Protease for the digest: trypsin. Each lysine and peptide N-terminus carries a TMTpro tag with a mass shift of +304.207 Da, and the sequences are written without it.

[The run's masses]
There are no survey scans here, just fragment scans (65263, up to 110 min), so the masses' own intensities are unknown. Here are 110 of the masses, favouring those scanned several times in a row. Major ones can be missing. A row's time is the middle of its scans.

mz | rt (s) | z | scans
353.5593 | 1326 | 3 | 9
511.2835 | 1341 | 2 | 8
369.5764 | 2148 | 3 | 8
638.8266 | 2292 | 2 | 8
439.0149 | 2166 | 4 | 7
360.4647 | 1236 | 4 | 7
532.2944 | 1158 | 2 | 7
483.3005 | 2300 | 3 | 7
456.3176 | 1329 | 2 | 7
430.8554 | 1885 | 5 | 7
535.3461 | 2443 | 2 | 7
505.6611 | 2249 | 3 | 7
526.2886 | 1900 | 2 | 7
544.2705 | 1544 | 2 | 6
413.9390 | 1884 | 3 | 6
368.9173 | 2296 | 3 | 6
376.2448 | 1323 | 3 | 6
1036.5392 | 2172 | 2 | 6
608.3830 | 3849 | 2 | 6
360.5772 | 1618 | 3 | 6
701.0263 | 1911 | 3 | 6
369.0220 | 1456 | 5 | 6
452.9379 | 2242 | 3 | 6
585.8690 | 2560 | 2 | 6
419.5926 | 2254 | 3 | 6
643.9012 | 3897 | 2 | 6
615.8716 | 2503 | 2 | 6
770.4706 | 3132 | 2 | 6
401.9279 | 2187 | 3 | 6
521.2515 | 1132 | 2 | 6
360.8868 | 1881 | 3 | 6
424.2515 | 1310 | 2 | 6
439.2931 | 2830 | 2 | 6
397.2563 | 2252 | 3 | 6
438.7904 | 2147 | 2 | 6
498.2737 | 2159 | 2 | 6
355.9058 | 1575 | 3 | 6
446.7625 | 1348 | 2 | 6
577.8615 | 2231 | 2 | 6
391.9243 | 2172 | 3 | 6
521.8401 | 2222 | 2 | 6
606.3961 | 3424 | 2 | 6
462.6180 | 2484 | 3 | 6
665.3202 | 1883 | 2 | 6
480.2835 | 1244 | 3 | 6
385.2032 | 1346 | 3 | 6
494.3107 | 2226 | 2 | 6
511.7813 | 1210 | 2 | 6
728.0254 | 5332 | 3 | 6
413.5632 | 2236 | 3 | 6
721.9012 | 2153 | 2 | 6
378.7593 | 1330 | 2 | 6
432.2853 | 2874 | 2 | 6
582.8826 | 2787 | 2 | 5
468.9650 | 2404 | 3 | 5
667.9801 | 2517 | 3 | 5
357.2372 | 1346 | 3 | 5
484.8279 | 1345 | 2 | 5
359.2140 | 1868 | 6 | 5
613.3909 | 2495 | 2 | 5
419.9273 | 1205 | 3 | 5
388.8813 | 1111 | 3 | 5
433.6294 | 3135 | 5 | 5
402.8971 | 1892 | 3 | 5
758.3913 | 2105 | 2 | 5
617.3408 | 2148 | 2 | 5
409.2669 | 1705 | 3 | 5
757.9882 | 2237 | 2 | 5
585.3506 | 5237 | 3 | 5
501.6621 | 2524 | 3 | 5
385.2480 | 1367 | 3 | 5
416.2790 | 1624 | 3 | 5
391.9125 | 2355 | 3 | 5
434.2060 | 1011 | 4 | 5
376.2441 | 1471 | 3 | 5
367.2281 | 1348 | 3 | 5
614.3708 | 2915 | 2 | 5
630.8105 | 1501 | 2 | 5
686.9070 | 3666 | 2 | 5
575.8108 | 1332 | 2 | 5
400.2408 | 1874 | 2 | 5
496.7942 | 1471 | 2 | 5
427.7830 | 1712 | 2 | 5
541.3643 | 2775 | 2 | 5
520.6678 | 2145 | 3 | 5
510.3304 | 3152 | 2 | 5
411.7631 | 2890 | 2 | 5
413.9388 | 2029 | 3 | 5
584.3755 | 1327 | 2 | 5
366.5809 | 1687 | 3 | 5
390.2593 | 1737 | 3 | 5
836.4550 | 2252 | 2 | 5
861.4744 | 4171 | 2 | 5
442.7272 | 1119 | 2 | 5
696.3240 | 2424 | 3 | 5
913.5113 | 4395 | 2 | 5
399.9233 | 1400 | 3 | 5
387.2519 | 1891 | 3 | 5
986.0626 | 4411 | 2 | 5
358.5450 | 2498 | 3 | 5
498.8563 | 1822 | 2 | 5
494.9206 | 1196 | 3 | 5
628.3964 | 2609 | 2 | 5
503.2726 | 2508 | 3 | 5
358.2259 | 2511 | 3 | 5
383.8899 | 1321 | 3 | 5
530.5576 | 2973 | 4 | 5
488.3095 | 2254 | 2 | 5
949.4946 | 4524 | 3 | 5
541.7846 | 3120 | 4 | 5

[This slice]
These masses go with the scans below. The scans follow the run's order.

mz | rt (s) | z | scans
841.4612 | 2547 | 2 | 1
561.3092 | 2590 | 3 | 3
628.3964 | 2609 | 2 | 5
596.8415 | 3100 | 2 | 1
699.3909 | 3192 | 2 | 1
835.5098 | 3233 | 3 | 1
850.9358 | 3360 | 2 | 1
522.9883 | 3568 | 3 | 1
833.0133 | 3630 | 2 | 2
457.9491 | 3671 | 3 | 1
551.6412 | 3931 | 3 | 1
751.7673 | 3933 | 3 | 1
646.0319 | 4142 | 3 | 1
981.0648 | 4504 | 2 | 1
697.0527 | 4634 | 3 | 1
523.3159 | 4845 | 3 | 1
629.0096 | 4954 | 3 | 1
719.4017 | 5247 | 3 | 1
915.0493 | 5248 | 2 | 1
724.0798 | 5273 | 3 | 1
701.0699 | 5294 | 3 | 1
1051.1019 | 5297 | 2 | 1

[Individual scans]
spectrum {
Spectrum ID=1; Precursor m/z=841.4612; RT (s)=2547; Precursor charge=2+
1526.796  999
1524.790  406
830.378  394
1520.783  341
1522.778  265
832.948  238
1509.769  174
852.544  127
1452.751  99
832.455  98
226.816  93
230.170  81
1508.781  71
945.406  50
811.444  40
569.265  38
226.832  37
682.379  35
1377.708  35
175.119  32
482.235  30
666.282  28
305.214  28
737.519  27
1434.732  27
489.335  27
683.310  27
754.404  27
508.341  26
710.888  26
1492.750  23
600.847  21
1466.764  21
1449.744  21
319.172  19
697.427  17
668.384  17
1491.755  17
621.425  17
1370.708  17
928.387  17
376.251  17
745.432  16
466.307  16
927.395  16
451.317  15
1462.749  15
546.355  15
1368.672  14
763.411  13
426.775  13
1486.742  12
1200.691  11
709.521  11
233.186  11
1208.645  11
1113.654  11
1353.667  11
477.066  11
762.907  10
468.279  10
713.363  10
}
Labelled peaks:
830.38: y7
832.95: precursor-17(2+)
852.54: b2
832.46: precursor-18(2+)
945.41: y8
569.27: y5
682.38: b6(2+)
175.12: y1
482.24: y4
666.28: y6-17
305.21: cleaved tag
737.52: b1
683.31: y6
754.40: b8(2+)
710.89: b7(2+)
600.85: b5(2+)
319.17: y3
928.39: y8-17
927.40: y8-18
1200.69: b5
709.52: a1
1113.65: b4
Top hit: KDFNSYGSR
Conf.: very high, 99%

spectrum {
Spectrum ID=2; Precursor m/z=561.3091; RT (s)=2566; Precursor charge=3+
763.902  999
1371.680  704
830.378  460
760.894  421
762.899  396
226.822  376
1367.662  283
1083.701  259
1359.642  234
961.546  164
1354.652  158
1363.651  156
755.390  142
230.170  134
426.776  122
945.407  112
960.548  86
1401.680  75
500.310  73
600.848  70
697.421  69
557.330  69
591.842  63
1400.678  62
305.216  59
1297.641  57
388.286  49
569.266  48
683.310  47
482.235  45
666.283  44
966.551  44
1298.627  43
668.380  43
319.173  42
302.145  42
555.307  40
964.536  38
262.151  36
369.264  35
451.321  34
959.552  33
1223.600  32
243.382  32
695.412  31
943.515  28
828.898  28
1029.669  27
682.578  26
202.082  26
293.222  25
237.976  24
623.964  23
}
Same neutral mass as scan 1, at another charge and at about the same time. Shared peaks include scan 1's b5(2+), y3, y4, y5, y6, y7 and y8.
Labelled peaks:
830.38: y7
426.78: b2(2+)
945.41: y8
500.31: b3(2+)
600.85: b5(2+)
557.33: b4(2+)
591.84: b5-18(2+)
305.22: cleaved tag
569.27: y5
683.31: y6
482.24: y4
666.28: y6-17
319.17: y3
302.15: y3-17
555.31: precursor-18(3+)
262.15: y2
369.26: b1(2+)
Top hit: KDFNSYGSR
Conf.: very high, 99%

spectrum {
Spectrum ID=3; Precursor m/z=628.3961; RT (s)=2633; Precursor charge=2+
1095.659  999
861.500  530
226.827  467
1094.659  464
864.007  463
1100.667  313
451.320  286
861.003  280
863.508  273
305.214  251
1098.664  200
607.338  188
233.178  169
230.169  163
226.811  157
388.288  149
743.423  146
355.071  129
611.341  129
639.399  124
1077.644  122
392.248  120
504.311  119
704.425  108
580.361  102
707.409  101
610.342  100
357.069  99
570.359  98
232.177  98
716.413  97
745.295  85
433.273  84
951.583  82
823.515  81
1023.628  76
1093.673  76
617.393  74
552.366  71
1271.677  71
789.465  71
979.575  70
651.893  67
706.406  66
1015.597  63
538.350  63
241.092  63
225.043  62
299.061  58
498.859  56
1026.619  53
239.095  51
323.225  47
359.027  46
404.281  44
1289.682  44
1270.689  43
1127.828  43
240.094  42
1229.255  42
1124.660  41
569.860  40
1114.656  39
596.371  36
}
Labelled peaks:
451.32: y1
305.21: cleaved tag
639.40: y3
504.31: b3
704.43: b5
433.27: b2
823.52: y5
617.39: b4
552.37: y2
Top hit: GAALSTK
Conf.: high, 90%

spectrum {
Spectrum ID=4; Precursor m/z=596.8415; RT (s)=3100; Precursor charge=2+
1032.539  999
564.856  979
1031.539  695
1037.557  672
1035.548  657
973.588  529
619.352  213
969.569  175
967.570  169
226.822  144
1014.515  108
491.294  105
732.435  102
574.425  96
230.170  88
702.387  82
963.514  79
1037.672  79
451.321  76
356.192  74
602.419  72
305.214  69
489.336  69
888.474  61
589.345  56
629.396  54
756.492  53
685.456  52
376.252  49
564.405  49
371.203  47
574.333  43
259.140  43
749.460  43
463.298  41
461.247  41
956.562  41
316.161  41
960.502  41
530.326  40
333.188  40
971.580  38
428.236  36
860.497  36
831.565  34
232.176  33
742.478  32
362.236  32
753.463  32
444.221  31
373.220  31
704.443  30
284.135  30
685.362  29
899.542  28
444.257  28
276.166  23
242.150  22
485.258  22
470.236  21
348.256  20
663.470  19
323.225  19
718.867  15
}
Labelled peaks:
619.35: b2
491.29: b1
732.44: b3
702.39: y6
305.21: cleaved tag
574.33: y5
259.14: y2-17
463.30: a1
461.25: y4
316.16: y3-17
333.19: y3
860.50: b4
444.22: y4-17
704.44: a3
685.36: y6-17
276.17: y2
Top hit: WQIQGTR
Conf.: high, 90%

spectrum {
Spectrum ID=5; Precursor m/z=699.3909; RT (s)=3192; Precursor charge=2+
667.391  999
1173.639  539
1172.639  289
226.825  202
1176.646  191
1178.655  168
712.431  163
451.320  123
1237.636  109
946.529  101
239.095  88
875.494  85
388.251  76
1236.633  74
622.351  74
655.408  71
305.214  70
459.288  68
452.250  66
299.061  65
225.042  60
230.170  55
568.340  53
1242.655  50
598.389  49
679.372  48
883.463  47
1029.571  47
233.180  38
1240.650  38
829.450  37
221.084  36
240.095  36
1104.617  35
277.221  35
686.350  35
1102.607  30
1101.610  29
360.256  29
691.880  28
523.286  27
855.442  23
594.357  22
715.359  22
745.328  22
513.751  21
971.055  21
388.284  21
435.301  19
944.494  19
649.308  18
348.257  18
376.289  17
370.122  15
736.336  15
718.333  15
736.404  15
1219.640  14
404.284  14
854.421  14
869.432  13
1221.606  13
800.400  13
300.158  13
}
Labelled peaks:
667.39: precursor-64(2+)
712.43: y4
451.32: y1
946.53: y6
875.49: y5
622.35: b3-64
655.41: y3
305.21: cleaved tag
459.29: b2-64
452.25: b1
598.39: y2
679.37: b4-64
883.46: b6-64
686.35: b3
523.29: b2
800.40: b5
Top hit: M(+15.99)AYGGFK
Conf.: very high, 99%

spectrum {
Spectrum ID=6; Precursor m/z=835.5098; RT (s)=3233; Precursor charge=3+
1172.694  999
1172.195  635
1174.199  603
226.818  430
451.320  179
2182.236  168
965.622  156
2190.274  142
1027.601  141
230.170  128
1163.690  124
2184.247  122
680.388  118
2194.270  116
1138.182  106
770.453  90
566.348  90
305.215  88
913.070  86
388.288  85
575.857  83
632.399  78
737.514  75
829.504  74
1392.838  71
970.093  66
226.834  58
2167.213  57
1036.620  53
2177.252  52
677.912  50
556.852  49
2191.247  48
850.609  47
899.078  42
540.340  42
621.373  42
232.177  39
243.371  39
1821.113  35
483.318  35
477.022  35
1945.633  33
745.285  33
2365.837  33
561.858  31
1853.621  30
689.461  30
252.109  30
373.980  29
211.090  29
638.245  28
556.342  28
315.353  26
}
Labelled peaks:
451.32: y1
965.62: b3
1027.60: b10(2+)
680.39: y3
770.45: y8(2+)
566.35: y2
305.22: cleaved tag
913.07: b8(2+)
575.86: b5(2+)
632.40: b6(2+)
737.51: b1
829.50: precursor-18(3+)
1392.84: b7
970.09: b9(2+)
677.91: y6(2+)
556.85: y4(2+)
850.61: b2
540.34: b4(2+)
621.37: y5(2+)
483.32: b3(2+)
Top hit: KIDNALEKNDK
Conf.: very high, 99%

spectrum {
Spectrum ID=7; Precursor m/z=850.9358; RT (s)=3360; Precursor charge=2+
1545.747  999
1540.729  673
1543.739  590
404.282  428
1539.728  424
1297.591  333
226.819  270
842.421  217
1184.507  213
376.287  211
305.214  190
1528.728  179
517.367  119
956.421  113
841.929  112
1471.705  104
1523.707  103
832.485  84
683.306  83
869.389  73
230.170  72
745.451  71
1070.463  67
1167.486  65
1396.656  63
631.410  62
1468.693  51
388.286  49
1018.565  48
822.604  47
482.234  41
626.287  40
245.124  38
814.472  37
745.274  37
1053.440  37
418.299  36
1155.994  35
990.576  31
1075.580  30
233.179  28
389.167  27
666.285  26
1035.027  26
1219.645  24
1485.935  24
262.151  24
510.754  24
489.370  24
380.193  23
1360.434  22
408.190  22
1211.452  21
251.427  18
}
Labelled peaks:
404.28: b1
1297.59: y12
842.42: precursor-17(2+)
1184.51: y11
376.29: a1
305.21: cleaved tag
517.37: b2
956.42: y9
841.93: precursor-18(2+)
832.49: b5
683.31: y7
869.39: y8
745.45: b4
1070.46: y10
1167.49: y11-17
631.41: b3
1018.57: b6
482.23: y4
626.29: y6
245.12: y2-17
814.47: b5-18
1053.44: y10-17
1075.58: b7
666.29: y7-17
1219.65: b9
262.15: y2
489.37: a2
408.19: y3-17
Top hit: VINNSWGGSGYSR
Conf.: very high, 99%

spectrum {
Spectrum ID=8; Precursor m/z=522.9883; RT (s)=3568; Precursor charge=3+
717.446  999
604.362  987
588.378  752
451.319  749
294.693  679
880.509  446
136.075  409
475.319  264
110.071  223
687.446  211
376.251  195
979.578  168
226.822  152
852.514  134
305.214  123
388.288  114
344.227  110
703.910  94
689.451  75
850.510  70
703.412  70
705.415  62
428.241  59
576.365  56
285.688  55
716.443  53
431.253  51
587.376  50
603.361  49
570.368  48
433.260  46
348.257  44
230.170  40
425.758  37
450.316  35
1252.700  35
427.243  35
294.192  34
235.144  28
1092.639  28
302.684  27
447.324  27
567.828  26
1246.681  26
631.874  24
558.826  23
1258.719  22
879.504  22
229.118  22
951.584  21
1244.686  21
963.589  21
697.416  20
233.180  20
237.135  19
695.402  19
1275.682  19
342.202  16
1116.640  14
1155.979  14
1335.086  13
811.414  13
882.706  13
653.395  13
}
Labelled peaks:
717.45: b4
604.36: b3
588.38: y2
451.32: y1
294.69: y2(2+)
880.51: b5
136.08: imm(Y)
475.32: b2
110.07: imm(H)
687.45: y3
376.25: b1
979.58: b6
852.51: a5
305.21: cleaved tag
344.23: y3(2+)
689.45: a4
850.51: y4
576.37: a3
570.37: y2-18
348.26: a1
425.76: y4(2+)
1092.64: y6
447.32: a2
558.83: b7(2+)
229.12: internal-VE
951.58: a6
963.59: y5
237.14: internal-VH
342.20: internal-VEL
1116.64: b7
Top hit: AVELYVHK
Conf.: very high, 99%

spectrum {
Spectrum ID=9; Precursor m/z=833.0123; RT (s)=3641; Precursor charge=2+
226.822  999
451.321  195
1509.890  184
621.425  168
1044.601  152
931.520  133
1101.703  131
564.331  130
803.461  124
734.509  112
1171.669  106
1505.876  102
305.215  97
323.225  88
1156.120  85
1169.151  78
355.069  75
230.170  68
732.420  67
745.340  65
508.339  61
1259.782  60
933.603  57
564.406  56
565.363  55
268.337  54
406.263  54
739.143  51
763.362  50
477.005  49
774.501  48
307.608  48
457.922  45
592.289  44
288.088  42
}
Labelled peaks:
451.32: y1
621.43: y3
1044.60: b8
931.52: b7
1101.70: y8
564.33: b3
803.46: b6
734.51: y4
305.22: cleaved tag
732.42: b5
1259.78: y10
933.60: y6
564.41: y2
406.26: b1
Top hit: TGTPAAQIGLK
Conf.: very high, 99%

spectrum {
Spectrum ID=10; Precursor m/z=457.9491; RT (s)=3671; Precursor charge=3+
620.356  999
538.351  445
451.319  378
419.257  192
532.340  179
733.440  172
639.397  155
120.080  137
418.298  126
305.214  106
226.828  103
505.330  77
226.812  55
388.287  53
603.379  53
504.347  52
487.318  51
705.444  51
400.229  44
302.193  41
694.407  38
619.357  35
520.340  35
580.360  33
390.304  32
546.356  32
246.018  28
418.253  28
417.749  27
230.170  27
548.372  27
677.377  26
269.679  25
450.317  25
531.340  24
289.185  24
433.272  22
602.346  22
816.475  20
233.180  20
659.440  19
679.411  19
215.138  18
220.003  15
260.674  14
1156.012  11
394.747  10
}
Labelled peaks:
620.36: b3
538.35: y2
451.32: y1
733.44: b4
639.40: y3
418.30: b1
305.21: cleaved tag
505.33: b2
487.32: b2-18
705.44: a4
520.34: y2-18
390.30: a1
269.68: y2(2+)
602.35: b3-18
816.48: b5-18
215.14: internal-LT
260.67: y2-18(2+)
Top hit: LSDLTSK
Conf.: very high, 99%

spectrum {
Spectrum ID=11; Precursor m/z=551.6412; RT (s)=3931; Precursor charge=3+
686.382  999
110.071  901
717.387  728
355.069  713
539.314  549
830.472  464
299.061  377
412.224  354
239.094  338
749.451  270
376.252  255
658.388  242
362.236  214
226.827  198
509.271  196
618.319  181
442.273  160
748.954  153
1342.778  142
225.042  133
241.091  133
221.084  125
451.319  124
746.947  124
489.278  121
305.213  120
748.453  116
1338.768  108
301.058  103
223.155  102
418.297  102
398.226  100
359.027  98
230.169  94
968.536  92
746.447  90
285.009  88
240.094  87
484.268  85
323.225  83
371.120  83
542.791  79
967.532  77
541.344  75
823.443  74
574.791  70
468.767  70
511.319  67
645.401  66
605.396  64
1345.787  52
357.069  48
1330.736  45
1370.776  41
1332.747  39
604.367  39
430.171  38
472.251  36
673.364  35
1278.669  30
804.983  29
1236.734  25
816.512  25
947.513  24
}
Labelled peaks:
686.38: b3
110.07: imm(H)
717.39: y6
539.31: b2
830.47: y7
412.22: b4(2+)
376.25: b1
658.39: a3
618.32: y5
489.28: y4
305.21: cleaved tag
968.54: y8 13C
484.27: y8(2+)
967.53: y8
823.44: b4
468.77: b5(2+)
511.32: a2
472.25: y4-17
1278.67: b8
Top hit: AYFHIVENTVR
Conf.: very high, 99%

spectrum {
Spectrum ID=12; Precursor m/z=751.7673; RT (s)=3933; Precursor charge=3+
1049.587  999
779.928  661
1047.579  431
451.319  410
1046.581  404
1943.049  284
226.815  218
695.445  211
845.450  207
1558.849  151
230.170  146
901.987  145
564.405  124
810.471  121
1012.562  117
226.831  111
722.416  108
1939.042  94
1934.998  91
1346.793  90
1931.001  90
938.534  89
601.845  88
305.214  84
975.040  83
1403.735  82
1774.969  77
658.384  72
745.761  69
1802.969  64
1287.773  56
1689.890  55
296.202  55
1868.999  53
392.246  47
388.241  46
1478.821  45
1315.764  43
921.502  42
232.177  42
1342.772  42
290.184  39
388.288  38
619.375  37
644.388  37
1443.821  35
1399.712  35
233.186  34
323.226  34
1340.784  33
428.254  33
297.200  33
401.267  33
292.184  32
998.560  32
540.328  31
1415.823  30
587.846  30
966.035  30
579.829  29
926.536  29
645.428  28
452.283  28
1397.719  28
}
Labelled peaks:
779.93: b12(2+)
451.32: y1
695.45: y3
845.45: b13(2+)
1558.85: b12
901.99: b14(2+)
564.41: y2
810.47: y4
722.42: b11(2+)
938.53: y5
601.85: b9(2+)
305.21: cleaved tag
1774.97: a14
658.38: b10(2+)
745.76: precursor-18(3+)
1802.97: b14
1287.77: a10
1689.89: b13
392.25: b1
388.24: b4(2+)
1478.82: y11
1315.76: b10
921.50: y5-17
619.38: b3
1443.82: b11
428.25: b5-17(2+)
1415.82: a11
926.54: b6-17
Top hit: SLNRPAGTTIQDMIK
Conf.: very high, 99%

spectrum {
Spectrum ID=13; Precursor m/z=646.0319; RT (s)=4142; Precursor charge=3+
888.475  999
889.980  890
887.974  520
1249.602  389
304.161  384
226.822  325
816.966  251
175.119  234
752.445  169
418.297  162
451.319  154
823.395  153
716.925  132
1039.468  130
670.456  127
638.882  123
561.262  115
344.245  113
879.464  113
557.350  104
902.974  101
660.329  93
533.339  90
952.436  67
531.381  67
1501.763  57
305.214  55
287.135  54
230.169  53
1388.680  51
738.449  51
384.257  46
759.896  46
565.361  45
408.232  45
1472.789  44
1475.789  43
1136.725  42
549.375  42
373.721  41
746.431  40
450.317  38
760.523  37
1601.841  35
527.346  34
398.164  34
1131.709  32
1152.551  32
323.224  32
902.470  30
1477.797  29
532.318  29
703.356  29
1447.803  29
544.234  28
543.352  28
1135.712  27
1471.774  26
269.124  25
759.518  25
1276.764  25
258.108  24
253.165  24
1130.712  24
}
Labelled peaks:
1249.60: y11
304.16: y2
816.97: b12(2+)
175.12: y1
752.45: b11(2+)
418.30: b1
823.40: y7
716.93: b10(2+)
1039.47: y9
670.46: b3-17
638.88: b8(2+)
561.26: y5
344.25: b3(2+)
557.35: b7(2+)
660.33: y6
952.44: y8
531.38: b2
1501.76: y13-17
305.21: cleaved tag
287.14: y2-17
1388.68: y12-17
384.26: b4-17(2+)
759.90: y13(2+)
1152.55: y10
703.36: y12(2+)
544.23: y5-17
1276.76: b8
258.11: internal-GAE
Top hit: IIRPLSEYVGAEQ(+0.98)R
Conf.: very high, 99%

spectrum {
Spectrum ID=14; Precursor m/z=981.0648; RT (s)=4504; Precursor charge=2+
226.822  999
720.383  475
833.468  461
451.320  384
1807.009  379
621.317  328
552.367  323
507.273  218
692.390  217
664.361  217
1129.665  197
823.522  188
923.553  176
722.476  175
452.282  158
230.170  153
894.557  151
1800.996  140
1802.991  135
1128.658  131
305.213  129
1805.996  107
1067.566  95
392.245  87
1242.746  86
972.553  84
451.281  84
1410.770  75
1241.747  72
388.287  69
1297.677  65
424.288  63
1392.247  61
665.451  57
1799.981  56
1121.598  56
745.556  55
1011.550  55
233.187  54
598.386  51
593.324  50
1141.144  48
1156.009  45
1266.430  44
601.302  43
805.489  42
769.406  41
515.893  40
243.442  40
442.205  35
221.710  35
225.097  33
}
Labelled peaks:
720.38: b4
833.47: b5
451.32: y1
621.32: b3
552.37: y2
507.27: b2
692.39: a4
823.52: y5
722.48: y4
894.56: y6
1128.66: y8
305.21: cleaved tag
1067.57: b7
392.25: b1
1242.75: y9 13C
972.55: precursor-17(2+)
1241.75: y9
665.45: y3
593.32: a3
Top hit: SDNVIFSATGITK
Conf.: very high, 99%

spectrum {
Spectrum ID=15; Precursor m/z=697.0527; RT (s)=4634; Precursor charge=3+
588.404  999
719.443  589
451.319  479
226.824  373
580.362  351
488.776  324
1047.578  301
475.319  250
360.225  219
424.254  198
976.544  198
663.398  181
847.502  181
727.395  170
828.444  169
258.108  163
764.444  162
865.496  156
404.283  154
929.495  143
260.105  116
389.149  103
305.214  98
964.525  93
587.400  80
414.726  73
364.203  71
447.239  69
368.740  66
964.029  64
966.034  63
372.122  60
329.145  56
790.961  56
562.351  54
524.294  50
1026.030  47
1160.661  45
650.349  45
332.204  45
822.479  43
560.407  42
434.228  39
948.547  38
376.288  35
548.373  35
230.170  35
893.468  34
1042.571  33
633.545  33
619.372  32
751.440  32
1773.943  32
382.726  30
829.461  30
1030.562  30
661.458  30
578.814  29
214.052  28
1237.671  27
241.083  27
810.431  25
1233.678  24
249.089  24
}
Labelled peaks:
588.40: b3
719.44: b4
451.32: y1
580.36: y2
1047.58: b7
475.32: b2
976.54: b6
663.40: y3-64
847.50: b5
727.40: y3
828.44: y4
258.11: internal-QE
764.44: y4-64
865.50: y5-64
404.28: b1
929.50: y5
260.11: internal-MQ
389.15: internal-MQE
305.21: cleaved tag
414.73: y4(2+)
364.20: y3(2+)
329.15: internal-QEA
562.35: y2-18
1160.66: b8
332.20: y3-64(2+)
560.41: a3
948.55: a6
376.29: a1
1042.57: y6
382.73: y4-64(2+)
1030.56: b7-17
810.43: y4-18
249.09: internal-TM(+15.99)
Top hit: VAIMQEALTTM(+15.99)EK
Conf.: very high, 99%

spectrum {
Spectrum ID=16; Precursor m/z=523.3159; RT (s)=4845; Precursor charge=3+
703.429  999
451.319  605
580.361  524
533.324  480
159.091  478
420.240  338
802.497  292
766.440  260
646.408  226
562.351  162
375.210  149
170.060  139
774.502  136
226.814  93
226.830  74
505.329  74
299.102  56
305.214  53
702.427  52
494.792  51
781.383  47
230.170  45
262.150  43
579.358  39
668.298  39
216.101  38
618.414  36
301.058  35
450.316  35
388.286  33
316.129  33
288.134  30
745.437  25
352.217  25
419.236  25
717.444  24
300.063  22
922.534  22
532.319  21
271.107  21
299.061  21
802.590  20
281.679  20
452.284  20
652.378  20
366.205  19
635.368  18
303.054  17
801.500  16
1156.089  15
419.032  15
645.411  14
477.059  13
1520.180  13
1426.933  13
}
Labelled peaks:
703.43: b4
451.32: y1
580.36: y2
533.32: b2
159.09: imm(W)
420.24: b1
802.50: b5
766.44: y3
646.41: b3
562.35: y2-18
375.21: y3-17(2+)
774.50: a5
505.33: a2
305.21: cleaved tag
618.41: a3
316.13: internal-WE
288.13: internal-WE-28
922.53: y5
281.68: y2-18(2+)
Top hit: DLIGVWEK
Conf.: very high, 99%

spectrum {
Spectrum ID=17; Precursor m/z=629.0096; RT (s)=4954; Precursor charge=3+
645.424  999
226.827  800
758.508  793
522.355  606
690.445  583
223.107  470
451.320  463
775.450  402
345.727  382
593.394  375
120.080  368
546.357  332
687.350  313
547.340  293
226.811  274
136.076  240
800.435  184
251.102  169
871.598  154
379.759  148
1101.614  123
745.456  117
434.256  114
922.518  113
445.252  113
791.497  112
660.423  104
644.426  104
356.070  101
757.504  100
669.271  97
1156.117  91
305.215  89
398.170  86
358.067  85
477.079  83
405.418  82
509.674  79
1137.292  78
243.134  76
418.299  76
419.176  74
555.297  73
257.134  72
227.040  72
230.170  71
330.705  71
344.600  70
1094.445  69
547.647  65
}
Labelled peaks:
775.45: b4
120.08: imm(F)
687.35: y6
547.34: b2
136.08: imm(Y)
800.44: y7
434.26: b1
922.52: b5
445.25: y4
660.42: b3
305.22: cleaved tag
Top hit: EIIDFYINQGVNR
Conf.: very high, 99%

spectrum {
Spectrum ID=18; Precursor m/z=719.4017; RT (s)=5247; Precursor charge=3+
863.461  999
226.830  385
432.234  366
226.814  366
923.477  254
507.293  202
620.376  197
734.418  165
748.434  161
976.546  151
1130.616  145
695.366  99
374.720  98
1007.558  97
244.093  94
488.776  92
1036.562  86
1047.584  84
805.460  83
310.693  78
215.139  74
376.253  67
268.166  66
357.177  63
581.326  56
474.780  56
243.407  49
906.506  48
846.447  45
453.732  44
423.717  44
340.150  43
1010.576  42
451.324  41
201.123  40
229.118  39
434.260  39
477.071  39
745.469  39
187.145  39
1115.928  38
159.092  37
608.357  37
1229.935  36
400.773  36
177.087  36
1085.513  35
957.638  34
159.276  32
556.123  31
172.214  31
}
Labelled peaks:
923.48: b5
734.42: y6
695.37: b3
1007.56: y9
1036.56: b6
805.46: y7
581.33: b2
906.51: y8
434.26: b1
608.36: y11-18(2+)
Top hit: EFNLDLITTAPTVVYR
Conf.: very high, 99%

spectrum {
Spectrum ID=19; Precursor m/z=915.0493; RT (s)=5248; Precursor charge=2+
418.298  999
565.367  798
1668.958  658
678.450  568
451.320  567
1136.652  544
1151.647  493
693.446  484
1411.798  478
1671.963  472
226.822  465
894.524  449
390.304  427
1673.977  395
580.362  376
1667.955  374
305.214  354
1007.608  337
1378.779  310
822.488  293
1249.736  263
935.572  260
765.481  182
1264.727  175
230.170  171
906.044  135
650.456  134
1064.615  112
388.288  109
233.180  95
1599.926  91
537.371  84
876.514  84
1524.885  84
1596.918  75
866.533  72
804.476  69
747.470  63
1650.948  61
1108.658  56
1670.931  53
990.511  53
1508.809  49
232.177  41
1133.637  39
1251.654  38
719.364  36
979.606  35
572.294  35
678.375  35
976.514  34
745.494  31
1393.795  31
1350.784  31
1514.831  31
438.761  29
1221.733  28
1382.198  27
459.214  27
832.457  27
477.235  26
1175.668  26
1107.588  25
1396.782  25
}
Labelled peaks:
418.30: b1
565.37: b2
678.45: b3
451.32: y1
1136.65: b7
1151.65: y7
693.45: y3
1411.80: y9
894.52: b5
390.30: a1
580.36: y2
305.21: cleaved tag
1007.61: b6
1378.78: b9
822.49: y4
1249.74: b8
935.57: y5
765.48: b4
1264.73: y8
906.04: precursor-18(2+)
650.46: a3
1064.62: y6
537.37: a2
876.51: b5-18
866.53: a5
804.48: y4-18
747.47: b4-18
1108.66: a7
1133.64: y7-18
1393.80: y9-18
1350.78: a9
1221.73: a8
477.24: internal-FISE
Top hit: IFISELELEK
Conf.: very high, 99%

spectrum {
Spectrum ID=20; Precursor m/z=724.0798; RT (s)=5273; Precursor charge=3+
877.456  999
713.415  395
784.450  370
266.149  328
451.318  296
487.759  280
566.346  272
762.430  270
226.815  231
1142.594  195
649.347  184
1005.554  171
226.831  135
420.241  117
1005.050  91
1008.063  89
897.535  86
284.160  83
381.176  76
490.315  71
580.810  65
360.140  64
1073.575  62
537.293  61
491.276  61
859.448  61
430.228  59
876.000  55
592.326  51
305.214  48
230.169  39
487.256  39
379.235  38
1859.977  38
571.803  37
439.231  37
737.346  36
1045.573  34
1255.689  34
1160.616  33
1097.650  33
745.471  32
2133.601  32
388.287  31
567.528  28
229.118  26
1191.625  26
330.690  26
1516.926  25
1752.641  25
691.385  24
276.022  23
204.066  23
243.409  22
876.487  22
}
Labelled peaks:
877.46: b6
713.42: y3
784.45: y4
266.15: internal-PVS-18
451.32: y1
566.35: y2
762.43: b5
1142.59: b9-18
649.35: b4
420.24: b1
897.54: y5
284.16: internal-PVS
1073.58: b8
491.28: b2
859.45: b6-18
876.00: y14(2+)
592.33: b3
305.21: cleaved tag
1255.69: b10-18
1160.62: b9
1097.65: y7
229.12: internal-ID
Top hit: DATGIDPVSLIAFDK
Conf.: very high, 99%

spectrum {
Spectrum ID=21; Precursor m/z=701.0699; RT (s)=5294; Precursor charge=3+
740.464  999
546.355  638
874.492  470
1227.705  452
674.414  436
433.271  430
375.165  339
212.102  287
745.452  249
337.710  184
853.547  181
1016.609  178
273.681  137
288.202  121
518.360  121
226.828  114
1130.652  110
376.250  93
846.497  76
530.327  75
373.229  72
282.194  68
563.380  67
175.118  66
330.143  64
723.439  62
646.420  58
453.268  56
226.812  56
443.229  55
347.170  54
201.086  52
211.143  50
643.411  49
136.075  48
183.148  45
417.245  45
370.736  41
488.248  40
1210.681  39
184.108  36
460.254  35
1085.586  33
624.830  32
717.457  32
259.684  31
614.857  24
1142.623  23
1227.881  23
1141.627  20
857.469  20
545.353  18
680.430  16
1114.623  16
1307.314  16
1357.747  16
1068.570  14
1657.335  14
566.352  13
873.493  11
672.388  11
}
Labelled peaks:
740.46: y6
546.36: b3
874.49: b6
1227.71: y10
674.41: b4
433.27: b2
375.17: internal-PNY
212.10: internal-PN
745.45: b5
853.55: y7
1016.61: y8
288.20: y2
518.36: a3
1130.65: y9
376.25: b1
846.50: a6
530.33: y4
175.12: y1
723.44: y6-17
646.42: a4
453.27: internal-PLLE
201.09: internal-AE
211.14: internal-LP
643.41: y5
136.08: imm(Y)
183.15: internal-LP-28
417.25: y3
370.74: y6(2+)
488.25: internal-PNYL
1210.68: y10-17
184.11: internal-PN-28
1085.59: b8
717.46: a5
857.47: b6-17
1068.57: b8-17
566.35: internal-PLLEL
Top hit: AGLQAEPNYLPLLELR
Conf.: very high, 99%

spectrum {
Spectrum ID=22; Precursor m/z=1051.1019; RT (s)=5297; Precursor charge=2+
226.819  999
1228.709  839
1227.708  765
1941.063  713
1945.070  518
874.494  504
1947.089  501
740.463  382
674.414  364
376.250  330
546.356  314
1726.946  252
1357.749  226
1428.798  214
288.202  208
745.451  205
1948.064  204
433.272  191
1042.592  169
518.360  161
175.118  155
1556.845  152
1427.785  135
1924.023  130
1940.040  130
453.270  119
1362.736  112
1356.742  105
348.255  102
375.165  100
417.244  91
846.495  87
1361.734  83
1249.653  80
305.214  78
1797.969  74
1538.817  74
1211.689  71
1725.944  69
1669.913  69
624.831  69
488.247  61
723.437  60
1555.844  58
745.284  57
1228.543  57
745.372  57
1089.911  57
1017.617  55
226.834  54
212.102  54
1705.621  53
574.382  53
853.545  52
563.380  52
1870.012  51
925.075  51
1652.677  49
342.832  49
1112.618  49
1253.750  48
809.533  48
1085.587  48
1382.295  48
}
The same neutral mass as scan 21, in a different charge state and at about the same time. The peaks in common include that scan's b6, b8, y1, y2, y3, y6, y7 and y10.
Labelled peaks:
1228.71: y10 13C
1227.71: y10
874.49: b6
740.46: y6
674.41: b4
376.25: b1
546.36: b3
1428.80: y12 13C
288.20: y2
745.45: b5
433.27: b2
1042.59: precursor-17(2+)
518.36: a3
175.12: y1
1427.79: y12
453.27: internal-PLLE
1362.74: b10 13C
1356.74: y11
348.26: a1
375.17: internal-PNY
417.24: y3
846.50: a6
1361.73: b10
305.21: cleaved tag
1538.82: y13-17
1725.94: y15
488.25: internal-PNYL
723.44: y6-17
1555.84: y13
212.10: internal-PN
853.55: y7
1085.59: b8
Top hit: AGLQAEPNYLPLLELR
Conf.: very high, 99%

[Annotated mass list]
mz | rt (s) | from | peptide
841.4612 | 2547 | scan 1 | KDFNSYGSR
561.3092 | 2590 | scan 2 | KDFNSYGSR
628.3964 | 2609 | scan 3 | GAALSTK
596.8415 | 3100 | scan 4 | WQIQGTR
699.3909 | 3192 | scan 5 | M(+15.99)AYGGFK
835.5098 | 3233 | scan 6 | KIDNALEKNDK
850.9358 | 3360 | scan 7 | VINNSWGGSGYSR
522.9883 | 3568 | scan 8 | AVELYVHK
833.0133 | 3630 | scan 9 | TGTPAAQIGLK
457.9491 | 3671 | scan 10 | LSDLTSK
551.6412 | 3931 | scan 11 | AYFHIVENTVR
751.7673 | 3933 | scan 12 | SLNRPAGTTIQDMIK
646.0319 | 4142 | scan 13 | IIRPLSEYVGAEQ(+0.98)R
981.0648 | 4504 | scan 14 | SDNVIFSATGITK
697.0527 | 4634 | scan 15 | VAIMQEALTTM(+15.99)EK
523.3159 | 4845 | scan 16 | DLIGVWEK
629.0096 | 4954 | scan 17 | EIIDFYINQGVNR
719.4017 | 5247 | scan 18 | EFNLDLITTAPTVVYR
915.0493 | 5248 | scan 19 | IFISELELEK
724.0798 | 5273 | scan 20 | DATGIDPVSLIAFDK
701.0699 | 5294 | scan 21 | AGLQAEPNYLPLLELR
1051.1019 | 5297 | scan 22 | AGLQAEPNYLPLLELR